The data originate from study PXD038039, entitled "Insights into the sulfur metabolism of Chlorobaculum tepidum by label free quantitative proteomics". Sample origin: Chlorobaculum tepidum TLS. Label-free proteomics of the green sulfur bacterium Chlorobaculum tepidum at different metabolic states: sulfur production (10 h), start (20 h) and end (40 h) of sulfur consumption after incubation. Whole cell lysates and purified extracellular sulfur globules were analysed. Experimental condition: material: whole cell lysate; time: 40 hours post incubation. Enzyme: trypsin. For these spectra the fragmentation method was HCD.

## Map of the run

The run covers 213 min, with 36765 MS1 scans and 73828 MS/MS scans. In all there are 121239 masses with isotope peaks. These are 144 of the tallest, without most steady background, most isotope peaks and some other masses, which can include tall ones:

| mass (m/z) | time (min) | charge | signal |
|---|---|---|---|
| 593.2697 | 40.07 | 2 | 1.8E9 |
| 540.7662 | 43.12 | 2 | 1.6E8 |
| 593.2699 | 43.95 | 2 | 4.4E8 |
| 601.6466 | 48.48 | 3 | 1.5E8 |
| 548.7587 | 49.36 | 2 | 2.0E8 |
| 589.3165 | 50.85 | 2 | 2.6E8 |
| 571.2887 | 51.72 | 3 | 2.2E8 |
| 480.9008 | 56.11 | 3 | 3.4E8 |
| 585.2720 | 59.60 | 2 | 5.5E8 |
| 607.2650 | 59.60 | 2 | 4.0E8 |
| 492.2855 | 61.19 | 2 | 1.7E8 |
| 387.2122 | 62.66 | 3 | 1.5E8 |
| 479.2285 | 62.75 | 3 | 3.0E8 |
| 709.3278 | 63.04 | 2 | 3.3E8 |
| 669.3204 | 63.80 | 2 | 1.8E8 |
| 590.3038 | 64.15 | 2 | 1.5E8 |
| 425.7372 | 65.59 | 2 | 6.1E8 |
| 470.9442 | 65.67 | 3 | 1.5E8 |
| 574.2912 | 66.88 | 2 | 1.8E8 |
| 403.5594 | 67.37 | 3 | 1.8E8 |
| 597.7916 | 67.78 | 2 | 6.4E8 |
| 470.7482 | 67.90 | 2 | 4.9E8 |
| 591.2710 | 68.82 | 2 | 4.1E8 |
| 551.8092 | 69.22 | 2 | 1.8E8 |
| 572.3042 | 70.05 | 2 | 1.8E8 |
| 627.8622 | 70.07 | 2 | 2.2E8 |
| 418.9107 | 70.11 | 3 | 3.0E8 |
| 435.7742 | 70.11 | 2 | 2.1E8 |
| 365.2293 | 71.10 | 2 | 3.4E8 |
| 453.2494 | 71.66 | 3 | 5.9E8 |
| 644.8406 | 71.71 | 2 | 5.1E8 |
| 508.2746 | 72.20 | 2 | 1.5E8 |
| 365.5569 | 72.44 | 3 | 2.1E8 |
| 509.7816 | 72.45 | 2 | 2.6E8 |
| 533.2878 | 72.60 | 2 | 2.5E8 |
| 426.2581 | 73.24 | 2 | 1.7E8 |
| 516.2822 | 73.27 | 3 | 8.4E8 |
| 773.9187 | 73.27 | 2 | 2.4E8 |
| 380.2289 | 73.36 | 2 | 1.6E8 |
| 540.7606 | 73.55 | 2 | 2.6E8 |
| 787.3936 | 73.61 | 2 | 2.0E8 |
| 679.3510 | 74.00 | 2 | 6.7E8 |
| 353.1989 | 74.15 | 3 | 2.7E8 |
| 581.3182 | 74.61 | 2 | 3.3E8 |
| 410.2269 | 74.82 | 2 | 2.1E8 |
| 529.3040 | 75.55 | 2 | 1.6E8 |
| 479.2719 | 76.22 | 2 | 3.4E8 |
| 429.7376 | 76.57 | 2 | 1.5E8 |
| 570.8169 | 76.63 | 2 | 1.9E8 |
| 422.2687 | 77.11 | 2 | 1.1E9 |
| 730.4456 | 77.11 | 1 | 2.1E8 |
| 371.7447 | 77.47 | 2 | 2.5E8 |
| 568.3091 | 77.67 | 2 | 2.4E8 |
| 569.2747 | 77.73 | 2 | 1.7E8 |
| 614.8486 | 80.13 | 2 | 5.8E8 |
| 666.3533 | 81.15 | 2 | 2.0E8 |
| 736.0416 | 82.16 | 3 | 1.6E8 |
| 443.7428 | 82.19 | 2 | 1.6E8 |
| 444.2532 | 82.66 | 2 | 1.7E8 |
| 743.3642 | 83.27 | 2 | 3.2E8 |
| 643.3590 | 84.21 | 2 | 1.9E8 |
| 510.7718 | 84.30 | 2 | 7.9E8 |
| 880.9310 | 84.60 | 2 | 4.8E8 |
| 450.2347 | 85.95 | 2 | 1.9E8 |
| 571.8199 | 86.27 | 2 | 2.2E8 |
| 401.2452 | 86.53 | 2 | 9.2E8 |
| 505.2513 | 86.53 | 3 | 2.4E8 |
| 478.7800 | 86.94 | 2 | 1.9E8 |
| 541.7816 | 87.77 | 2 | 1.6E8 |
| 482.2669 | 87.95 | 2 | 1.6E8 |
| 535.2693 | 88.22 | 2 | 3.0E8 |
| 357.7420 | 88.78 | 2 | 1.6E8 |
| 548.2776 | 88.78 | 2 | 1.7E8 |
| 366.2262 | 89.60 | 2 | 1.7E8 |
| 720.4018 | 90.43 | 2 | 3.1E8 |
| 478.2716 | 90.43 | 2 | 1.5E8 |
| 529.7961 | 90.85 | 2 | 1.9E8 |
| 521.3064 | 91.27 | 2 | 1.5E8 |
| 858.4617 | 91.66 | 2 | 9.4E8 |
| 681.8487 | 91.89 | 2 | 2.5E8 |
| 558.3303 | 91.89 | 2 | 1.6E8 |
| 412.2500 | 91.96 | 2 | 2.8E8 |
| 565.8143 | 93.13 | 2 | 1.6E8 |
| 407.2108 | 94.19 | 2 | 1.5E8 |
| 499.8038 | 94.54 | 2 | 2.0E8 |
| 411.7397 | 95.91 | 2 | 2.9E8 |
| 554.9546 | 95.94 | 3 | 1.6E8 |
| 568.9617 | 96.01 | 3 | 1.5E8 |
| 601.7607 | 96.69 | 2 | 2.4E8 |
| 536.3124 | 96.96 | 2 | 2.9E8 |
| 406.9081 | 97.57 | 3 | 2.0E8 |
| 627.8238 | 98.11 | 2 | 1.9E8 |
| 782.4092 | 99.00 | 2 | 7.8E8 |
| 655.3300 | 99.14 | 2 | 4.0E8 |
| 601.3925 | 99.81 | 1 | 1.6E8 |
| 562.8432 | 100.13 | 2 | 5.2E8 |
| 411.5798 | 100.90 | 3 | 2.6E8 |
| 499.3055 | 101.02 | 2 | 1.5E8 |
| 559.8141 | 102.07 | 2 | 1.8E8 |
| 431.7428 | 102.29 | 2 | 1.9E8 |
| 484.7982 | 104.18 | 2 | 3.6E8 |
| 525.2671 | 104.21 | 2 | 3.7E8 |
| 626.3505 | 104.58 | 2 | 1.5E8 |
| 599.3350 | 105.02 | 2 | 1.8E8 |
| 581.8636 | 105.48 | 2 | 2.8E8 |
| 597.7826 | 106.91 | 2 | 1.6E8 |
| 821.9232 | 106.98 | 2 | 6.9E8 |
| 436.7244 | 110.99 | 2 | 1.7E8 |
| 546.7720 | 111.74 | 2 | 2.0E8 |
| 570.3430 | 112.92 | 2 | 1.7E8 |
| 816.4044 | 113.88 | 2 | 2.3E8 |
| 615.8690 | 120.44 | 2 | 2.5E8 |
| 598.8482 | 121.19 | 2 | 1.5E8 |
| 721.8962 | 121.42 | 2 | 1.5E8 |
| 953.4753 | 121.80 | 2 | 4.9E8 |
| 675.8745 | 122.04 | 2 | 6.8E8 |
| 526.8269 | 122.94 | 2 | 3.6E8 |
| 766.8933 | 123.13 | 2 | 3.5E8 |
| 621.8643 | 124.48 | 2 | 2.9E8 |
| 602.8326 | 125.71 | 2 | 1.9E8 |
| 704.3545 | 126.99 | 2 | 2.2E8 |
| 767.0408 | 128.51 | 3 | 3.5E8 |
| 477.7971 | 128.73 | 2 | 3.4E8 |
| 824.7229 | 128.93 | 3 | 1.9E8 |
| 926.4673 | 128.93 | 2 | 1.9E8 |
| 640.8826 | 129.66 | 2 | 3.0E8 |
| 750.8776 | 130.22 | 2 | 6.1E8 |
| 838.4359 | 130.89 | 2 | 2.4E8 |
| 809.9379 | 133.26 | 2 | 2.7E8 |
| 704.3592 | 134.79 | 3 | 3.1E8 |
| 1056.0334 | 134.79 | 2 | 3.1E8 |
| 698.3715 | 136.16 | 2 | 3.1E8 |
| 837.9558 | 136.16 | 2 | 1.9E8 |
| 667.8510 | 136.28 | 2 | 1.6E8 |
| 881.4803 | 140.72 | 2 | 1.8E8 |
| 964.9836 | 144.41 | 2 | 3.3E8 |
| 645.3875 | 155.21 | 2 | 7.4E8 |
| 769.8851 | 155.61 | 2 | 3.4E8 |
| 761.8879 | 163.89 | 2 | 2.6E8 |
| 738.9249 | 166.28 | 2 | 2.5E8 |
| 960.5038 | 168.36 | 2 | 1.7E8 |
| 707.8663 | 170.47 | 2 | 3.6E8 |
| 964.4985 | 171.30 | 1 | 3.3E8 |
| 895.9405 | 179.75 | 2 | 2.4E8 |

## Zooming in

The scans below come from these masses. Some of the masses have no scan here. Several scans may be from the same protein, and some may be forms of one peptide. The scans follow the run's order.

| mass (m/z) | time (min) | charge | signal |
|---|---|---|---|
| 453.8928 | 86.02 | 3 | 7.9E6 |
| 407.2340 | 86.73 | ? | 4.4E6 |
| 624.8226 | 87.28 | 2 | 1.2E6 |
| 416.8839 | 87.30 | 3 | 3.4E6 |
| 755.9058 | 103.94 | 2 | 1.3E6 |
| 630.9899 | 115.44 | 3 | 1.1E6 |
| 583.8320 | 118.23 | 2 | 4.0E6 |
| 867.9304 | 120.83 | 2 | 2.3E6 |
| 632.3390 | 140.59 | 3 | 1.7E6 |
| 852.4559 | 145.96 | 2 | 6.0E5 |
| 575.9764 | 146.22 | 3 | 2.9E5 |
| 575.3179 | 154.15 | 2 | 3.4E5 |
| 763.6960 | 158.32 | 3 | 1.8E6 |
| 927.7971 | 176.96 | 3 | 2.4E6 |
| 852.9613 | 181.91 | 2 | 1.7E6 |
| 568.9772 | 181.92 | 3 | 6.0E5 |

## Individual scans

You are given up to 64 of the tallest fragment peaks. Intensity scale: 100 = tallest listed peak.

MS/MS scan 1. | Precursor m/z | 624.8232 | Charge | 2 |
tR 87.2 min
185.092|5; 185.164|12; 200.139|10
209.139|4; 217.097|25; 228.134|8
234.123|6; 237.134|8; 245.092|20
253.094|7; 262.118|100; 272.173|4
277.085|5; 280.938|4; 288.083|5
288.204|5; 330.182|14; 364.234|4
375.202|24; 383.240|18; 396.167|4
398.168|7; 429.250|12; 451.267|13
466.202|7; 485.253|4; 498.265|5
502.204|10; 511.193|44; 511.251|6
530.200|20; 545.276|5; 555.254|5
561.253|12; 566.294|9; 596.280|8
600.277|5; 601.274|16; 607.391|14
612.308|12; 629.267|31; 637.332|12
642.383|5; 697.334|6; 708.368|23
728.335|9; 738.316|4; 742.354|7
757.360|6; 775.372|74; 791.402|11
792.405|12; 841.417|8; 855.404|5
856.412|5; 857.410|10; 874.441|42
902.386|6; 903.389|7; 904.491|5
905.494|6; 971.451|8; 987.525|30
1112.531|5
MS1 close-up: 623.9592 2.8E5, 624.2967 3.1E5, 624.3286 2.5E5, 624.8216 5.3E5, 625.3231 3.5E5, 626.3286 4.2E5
Peak annotations: 200.14 NL-CO internal; 209.14 HV-CO internal; 228.13 NL internal; 234.12 a2; 237.13 HV internal; 245.09 b2-NH3; 253.09 DH internal; 262.12 b2; 375.20 b3; 383.24 y3; 466.20 NDHV internal; 498.27 y4; 530.20 YNDH internal; 612.31 y5; 637.33 b5; 757.36 y6-H2O; 775.37 y6; 857.41 y7-NH3; 874.44 y7; 987.53 y8
ID: FNLVYNDHVK, confident
Likely co-fragmented peptide: GDDAKEGTQLM(+15.99)AADYLR (3+), giving 288.08 b3; 288.20 y2; 451.27 y3; 566.29 y4; 708.37 y6; 855.40 y7; 902.39 b9

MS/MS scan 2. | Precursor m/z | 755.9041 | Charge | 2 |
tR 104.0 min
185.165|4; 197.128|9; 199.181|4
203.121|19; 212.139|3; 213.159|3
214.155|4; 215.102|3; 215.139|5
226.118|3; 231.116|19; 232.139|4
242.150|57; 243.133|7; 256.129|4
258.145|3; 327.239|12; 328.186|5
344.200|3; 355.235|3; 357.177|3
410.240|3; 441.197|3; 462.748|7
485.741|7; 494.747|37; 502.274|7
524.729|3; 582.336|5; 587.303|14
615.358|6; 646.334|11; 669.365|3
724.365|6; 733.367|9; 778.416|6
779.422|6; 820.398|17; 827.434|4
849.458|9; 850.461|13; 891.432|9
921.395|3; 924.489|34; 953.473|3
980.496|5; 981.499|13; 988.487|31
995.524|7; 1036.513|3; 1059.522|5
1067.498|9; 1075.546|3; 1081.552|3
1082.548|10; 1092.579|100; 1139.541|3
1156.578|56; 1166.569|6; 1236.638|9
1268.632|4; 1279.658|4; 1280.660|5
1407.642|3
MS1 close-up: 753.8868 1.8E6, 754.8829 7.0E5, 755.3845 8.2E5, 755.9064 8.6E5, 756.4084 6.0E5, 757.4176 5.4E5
Peak annotations: 214.16 a3; 242.15 b3; 256.13 PAS internal; 327.24 a4; 355.24 b4; 462.75 y9-CH4SO++; 485.74 y9-H2O++; 494.75 y9++; 582.34 y5-CH4SO; 646.33 y5; 669.37 y6-CH4SO; 733.37 y6; 820.40 y7; 827.43 y8-CH4SO; 891.43 y8; 924.49 y9-CH4SO; 988.49 y9; 995.52 y10-CH4SO; 1059.52 y10; 1092.58 y11-CH4SO; 1139.54 y11-NH3; 1156.58 y11
ID: AGLIPAPASSPNM(+15.99)IR, confident

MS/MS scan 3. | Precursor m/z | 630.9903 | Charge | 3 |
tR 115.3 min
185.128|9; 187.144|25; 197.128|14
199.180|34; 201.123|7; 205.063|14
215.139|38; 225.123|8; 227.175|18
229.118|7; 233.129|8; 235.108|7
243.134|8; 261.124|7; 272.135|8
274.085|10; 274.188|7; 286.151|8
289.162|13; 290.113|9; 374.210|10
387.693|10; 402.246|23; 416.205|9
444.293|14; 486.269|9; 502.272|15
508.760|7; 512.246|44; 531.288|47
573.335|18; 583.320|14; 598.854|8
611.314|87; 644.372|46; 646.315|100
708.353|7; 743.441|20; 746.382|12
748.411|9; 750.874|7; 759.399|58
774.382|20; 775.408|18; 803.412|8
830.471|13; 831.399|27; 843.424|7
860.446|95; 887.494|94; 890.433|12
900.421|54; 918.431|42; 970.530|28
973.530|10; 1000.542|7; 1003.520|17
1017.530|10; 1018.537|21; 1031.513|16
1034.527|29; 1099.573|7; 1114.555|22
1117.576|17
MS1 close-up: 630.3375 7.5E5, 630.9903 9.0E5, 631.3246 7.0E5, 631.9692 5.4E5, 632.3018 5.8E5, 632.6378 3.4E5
Peak annotations: 187.14 LT-CO internal; 197.13 LT-H2O internal; 201.12 SL internal; 215.14 LT internal; 225.12 EI-H2O internal; 229.12 EV internal; 243.13 EI internal; 272.14 y2-NH3; 286.15 b2; 289.16 y2; 387.69 b6++; 402.25 y3; 416.21 b7++; 512.25 b4; 531.29 y4; 583.32 a5; 611.31 b5; 646.32 y5; 746.38 a6; 759.40 y6; 774.38 b6; 803.41 y14++; 831.40 b7; 843.42 y7-NH3; 860.45 y7; 890.43 a8; 900.42 b8-H2O; 918.43 b8; 973.53 y8; 1003.52 a9; 1031.51 b9; 1099.57 y10-H2O; 1114.56 b10-H2O; 1117.58 y10
ID: REPEVYGSLTLDEINR, confident

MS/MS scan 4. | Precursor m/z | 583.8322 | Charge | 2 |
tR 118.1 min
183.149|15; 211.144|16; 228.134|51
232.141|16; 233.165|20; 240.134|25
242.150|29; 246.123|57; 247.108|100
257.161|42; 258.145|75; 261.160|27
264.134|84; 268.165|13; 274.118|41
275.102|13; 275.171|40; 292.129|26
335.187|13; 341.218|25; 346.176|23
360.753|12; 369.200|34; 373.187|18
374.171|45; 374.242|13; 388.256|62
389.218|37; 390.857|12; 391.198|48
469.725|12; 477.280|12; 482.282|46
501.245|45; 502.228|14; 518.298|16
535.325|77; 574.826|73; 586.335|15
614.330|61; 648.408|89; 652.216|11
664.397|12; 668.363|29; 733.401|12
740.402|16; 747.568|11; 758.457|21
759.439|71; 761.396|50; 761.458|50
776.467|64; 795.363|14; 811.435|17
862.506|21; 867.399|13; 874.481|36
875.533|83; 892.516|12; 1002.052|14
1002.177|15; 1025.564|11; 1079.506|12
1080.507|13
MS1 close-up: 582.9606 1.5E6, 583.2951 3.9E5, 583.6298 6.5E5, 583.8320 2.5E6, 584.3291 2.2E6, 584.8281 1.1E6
Peak annotations: 228.13 VQ internal; 233.17 LF-CO internal; 242.15 QL internal; 257.16 y2-H2O; 258.15 y2-NH3; 261.16 LF internal; 264.13 a2; 268.17 y4++; 274.12 b2-H2O; 275.10 b2-NH3; 275.17 y2; 292.13 b2; 341.22 VQL internal; 373.19 b3-H2O; 374.17 b3-NH3; 374.24 LFL internal; 388.26 y3; 389.22 QLF internal; 391.20 b3; 501.25 b4-H2O; 502.23 b4-NH3; 518.30 y4-NH3; 535.33 y4; 574.83 precursor-H2O++; 614.33 b5-H2O; 648.41 y5; 759.44 y6-NH3; 761.40 b6-H2O; 776.47 y6; 874.48 b7-H2O; 875.53 y7
ID: QYVQLFLQK, confident
Likely co-fragmented peptide: GLDTHEAAAAAAWLHGR (3+), giving 232.14 y2; 369.20 y3; 482.28 y4; 668.36 y5; 795.36 b8; 1079.51 b12

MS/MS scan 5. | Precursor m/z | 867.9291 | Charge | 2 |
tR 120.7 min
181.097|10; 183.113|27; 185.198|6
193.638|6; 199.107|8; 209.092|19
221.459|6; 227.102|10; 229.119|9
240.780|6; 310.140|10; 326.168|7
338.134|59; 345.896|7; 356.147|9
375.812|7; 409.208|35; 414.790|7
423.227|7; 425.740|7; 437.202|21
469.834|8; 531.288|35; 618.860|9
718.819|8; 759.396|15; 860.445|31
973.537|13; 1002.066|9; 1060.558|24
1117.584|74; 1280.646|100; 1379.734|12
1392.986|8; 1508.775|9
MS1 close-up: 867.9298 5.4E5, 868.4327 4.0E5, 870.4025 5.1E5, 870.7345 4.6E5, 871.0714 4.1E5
Compared with scan 3, the neutral mass is about 156.11 Da lighter. Shared peaks include scan 3's y4, y6, y7, y8 and y10. Moved by the same mass: that scan's b4 to 356.15 (b3 here).
Peak annotations: 199.11 a2; 209.09 b2-H2O; 227.10 b2; 229.12 EV internal; 326.17 PEV internal; 338.13 b3-H2O; 356.15 b3; 437.20 b4-H2O; 531.29 y4; 759.40 y6; 860.45 y7; 973.54 y8; 1060.56 y9; 1117.58 y10; 1280.65 y11; 1379.73 y12; 1508.78 y13
ID: EPEVYGSLTLDEINR, confident

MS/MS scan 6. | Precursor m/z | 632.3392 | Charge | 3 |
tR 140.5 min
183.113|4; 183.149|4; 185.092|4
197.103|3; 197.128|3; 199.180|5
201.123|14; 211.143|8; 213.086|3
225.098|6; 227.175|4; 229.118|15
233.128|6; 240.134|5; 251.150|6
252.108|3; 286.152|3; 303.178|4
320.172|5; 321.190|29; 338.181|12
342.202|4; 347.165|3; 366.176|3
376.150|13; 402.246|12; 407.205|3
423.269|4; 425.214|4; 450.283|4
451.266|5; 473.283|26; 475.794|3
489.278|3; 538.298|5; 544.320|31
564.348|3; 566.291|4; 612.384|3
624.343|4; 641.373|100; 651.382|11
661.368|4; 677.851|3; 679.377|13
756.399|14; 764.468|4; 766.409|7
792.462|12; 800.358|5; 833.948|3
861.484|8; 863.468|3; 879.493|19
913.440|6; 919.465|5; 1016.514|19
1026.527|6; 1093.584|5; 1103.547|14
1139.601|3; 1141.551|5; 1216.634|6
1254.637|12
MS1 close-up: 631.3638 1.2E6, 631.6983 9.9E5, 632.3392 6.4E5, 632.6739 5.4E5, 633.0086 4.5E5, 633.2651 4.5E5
Peak annotations: 185.09 SP internal; 197.10 SH-CO internal; 199.18 IL-CO internal; 201.12 a2; 213.09 DP internal; 225.10 SH internal; 227.18 IL internal; 229.12 b2; 240.13 PAA internal; 251.15 HL internal; 286.15 y2-NH3; 303.18 y2; 320.17 LSH-H2O internal; 321.19 y6++; 338.18 LSH internal; 342.20 b3; 376.15 PYD internal; 402.25 y3; 425.21 SHLS internal; 451.27 ILSH internal; 473.28 y4; 544.32 y5; 624.34 y6-NH3; 641.37 y6; 651.38 a6; 661.37 b6-H2O; 679.38 b6; 756.40 y7; 764.47 a7; 792.46 b7; 833.95 y15++; 861.48 b8-H2O; 879.49 b8; 919.47 y8; 1016.51 y9; 1103.55 y10; 1139.60 b10; 1216.63 y11; 1254.64 b11
ID: IDILSHLSPYDPAAVQR, confident

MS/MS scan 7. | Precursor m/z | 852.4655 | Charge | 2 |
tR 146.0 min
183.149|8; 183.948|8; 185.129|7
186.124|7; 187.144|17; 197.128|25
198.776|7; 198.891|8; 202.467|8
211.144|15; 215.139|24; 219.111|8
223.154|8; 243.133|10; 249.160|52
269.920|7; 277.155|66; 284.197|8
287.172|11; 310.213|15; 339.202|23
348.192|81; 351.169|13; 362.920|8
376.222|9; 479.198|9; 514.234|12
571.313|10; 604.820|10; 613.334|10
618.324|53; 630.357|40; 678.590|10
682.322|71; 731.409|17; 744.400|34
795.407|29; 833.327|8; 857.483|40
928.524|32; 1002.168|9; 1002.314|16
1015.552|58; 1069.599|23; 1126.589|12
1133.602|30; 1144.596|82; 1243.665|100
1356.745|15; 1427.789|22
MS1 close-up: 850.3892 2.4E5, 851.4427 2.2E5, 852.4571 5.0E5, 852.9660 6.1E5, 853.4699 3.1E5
Peak annotations: 185.13 LA internal; 249.16 a2; 277.16 b2; 284.20 AIV internal; 348.19 b3; 613.33 y6-NH3; 630.36 y6; 744.40 y7; 857.48 y8; 928.52 y9; 1015.55 y10; 1126.59 y11-H2O; 1144.60 y11; 1243.67 y12; 1356.75 y13; 1427.79 y14
ID: YLAIVESALNPTAVSR, fairly confident
Likely co-fragmented peptide: LTLENPLQLPAYM(+15.99)GK (2+), giving 215.14 b2; 351.17 y3; 514.23 y4; 571.31 b5; 682.32 y6; 795.41 y7; 1133.60 y10

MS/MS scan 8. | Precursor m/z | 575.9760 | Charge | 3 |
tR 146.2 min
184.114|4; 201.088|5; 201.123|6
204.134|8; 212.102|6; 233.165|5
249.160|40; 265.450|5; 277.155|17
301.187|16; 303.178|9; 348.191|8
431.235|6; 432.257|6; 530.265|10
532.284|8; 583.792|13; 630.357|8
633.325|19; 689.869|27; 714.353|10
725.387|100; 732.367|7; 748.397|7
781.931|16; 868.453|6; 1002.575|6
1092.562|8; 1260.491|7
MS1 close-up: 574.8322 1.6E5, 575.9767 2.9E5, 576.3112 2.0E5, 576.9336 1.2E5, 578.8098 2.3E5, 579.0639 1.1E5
Peak annotations: 212.10 NP internal; 249.16 a2; 277.16 b2; 348.19 b3; 432.26 y4; 583.79 y11++; 630.36 y6; 633.33 y12++; 689.87 y13++; 725.39 y14++; 781.93 y15++
ID: YLAIVESALNPTAVSR with a sodium ion in place of a proton (+21.982 Da) (unlocalised), tentative

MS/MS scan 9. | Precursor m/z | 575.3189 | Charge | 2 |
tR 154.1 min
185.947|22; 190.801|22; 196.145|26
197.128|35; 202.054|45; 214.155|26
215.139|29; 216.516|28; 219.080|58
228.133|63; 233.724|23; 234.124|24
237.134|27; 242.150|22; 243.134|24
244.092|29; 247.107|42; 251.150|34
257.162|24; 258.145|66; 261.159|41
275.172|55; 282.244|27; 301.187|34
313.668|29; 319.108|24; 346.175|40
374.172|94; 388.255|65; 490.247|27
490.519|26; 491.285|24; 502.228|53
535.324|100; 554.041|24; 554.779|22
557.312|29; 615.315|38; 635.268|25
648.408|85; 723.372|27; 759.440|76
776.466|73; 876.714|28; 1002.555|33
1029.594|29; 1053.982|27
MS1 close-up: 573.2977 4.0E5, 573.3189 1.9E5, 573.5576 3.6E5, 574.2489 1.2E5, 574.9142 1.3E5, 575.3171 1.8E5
Relative to scan 4, the neutral mass is about 17.03 Da lighter. The peaks in common include that scan's y2, y3, y4, y5 and y6. Shifted by that mass: scan 4's b3 to 374.17.
Peak annotations: 214.16 QL-CO internal; 228.13 VQ internal; 242.15 QL internal; 247.11 a2; 257.16 y2-H2O; 258.15 y2-NH3; 261.16 LF internal; 275.17 y2; 346.18 a3; 374.17 b3; 388.26 y3; 502.23 b4; 535.32 y4; 615.32 b5; 648.41 y5; 759.44 y6-NH3; 776.47 y6
ID: (-17.03)-QYVQLFLQK, confident

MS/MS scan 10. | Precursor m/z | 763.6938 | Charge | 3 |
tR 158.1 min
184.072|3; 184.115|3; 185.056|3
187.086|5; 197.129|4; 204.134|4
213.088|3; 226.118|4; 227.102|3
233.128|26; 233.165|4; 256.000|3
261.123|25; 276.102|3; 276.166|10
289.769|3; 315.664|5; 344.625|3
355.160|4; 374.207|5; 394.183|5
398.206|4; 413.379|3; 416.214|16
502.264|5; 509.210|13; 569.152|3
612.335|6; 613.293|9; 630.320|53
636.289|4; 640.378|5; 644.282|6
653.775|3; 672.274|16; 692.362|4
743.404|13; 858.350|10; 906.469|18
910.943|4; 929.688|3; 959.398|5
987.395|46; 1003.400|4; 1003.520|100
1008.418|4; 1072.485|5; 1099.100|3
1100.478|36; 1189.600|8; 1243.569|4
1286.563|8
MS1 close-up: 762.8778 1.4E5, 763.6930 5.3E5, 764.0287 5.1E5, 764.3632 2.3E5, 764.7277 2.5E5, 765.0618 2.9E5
Peak annotations: 226.12 PQ internal; 233.13 PY-CO internal; 261.12 PY internal; 276.17 y2; 315.66 y5++; 355.16 PQE internal; 374.21 PYL internal; 394.18 b5; 502.26 y8++; 509.21 b6; 613.29 y5-NH3; 630.32 y5; 644.28 a7; 672.27 b7; 743.40 y6; 858.35 b8; 906.47 y7; 959.40 a9; 987.40 b9; 1003.52 y8; 1072.49 a10; 1100.48 b10; 1189.60 y9; 1286.56 b11
ID: AGGAHDYWEIWPYLPQETR, confident

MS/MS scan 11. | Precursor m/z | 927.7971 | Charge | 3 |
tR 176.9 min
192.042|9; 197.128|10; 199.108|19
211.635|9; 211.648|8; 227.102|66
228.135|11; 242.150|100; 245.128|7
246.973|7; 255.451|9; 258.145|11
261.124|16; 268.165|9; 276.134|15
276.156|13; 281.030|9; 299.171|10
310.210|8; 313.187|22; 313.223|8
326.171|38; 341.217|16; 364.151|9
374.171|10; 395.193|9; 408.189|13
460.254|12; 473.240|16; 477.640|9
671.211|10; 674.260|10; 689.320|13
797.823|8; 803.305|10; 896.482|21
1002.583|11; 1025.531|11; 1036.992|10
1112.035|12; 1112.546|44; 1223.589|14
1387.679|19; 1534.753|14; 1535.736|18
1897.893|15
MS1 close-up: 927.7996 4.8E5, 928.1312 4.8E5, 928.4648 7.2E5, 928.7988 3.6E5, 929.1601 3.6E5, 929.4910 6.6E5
Peak annotations: 242.15 b3; 258.15 y2-H2O; 276.16 y2; 313.22 a4; 326.17 PEV internal; 341.22 b4; 364.15 SFE internal; 374.17 FPE internal; 473.24 FPEV internal; 896.48 y8; 1025.53 y9; 1112.04 y19++; 1112.55 y10; 1223.59 y11-NH3; 1387.68 y12; 1534.75 y13; 1897.89 y16
ID: GIAVAFPEVSFEFFQSEHEGALIEK, fairly confident

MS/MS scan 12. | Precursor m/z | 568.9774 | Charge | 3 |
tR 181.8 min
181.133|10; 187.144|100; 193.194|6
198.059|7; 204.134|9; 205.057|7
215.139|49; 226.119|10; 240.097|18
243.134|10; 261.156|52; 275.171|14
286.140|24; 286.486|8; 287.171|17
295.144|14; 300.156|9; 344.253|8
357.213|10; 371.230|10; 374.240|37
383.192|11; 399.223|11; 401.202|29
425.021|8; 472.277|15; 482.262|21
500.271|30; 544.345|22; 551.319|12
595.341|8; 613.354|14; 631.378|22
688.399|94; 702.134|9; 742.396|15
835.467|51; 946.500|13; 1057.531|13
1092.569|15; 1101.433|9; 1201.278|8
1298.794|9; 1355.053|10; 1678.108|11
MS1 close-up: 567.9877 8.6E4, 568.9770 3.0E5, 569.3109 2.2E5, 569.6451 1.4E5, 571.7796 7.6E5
Peak annotations: 187.14 a2; 215.14 b2; 243.13 IE internal; 261.16 y2; 286.14 ADV internal; 300.16 LAD internal; 357.21 y3-NH3; 371.23 SGIL internal; 374.24 y3; 383.19 b4-H2O; 399.22 LADV internal; 401.20 b4; 472.28 a5; 482.26 y9++; 500.27 b5; 544.35 y5; 595.34 b6-H2O; 613.35 b6; 631.38 y6; 688.40 y7; 742.40 b7; 835.47 y8; 946.50 y9-NH3; 1092.57 y10
ID: TLADVIEQFGSGILNK, confident

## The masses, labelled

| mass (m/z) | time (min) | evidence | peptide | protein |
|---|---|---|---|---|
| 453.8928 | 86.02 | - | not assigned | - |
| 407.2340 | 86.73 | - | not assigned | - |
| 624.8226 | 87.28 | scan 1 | FNLVYNDHVK | Membrane-bound lytic murein transglycosylase, putative (Q8KDR6) |
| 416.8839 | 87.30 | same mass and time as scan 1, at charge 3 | FNLVYNDHVK | Membrane-bound lytic murein transglycosylase, putative (Q8KDR6) |
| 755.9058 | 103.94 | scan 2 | AGLIPAPASSPNM(+15.99)IR | Membrane-bound lytic murein transglycosylase, putative (Q8KDR6) |
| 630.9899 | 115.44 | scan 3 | REPEVYGSLTLDEINR | aroQ |
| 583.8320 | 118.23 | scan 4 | QYVQLFLQK | Membrane-bound lytic murein transglycosylase, putative (Q8KDR6) |
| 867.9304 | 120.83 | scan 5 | EPEVYGSLTLDEINR | aroQ |
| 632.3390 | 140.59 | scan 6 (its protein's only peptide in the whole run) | IDILSHLSPYDPAAVQR | Multidrug resistance protein (Q8KG64) (rests on one peptide) |
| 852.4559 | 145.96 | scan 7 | YLAIVESALNPTAVSR | Membrane-bound lytic murein transglycosylase, putative (Q8KDR6) |
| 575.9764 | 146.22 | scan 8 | YLAIVESALNPTAVSR with a sodium ion in place of a proton (+21.982 Da); the site is not settled (only a guess) | Membrane-bound lytic murein transglycosylase, putative (Q8KDR6), if the peptide is right |
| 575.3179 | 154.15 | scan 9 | (-17.03)-QYVQLFLQK | Membrane-bound lytic murein transglycosylase, putative (Q8KDR6) |
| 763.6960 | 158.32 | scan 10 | AGGAHDYWEIWPYLPQETR | Membrane-bound lytic murein transglycosylase, putative (Q8KDR6) |
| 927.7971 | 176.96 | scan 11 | GIAVAFPEVSFEFFQSEHEGALIEK | aroQ |
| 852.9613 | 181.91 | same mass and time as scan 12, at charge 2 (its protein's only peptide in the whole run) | TLADVIEQFGSGILNK | Dinitrogenase iron-molybdenum cofactor biosynthesis domain-containing protein (Q8KCY1) (rests on one peptide) |
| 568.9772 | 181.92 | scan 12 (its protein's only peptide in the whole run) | TLADVIEQFGSGILNK | Dinitrogenase iron-molybdenum cofactor biosynthesis domain-containing protein (Q8KCY1) (rests on one peptide) |

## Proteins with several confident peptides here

- Scans 1, 2, 4, 7, 9 and 10: 5 peptides of Membrane-bound lytic murein transglycosylase, putative (CT0979, Q8KDR6). These scans cover residues 145-154, 197-212, 285-303, 370-384 and 388-396 of its 536 residues. Scan 8 may belong here too.
- Scans 3, 5 and 11: 3 peptides of 3-dehydroquinate dehydratase (aroQ, Q8KD64). These scans cover residues 21-61 of its 148 residues.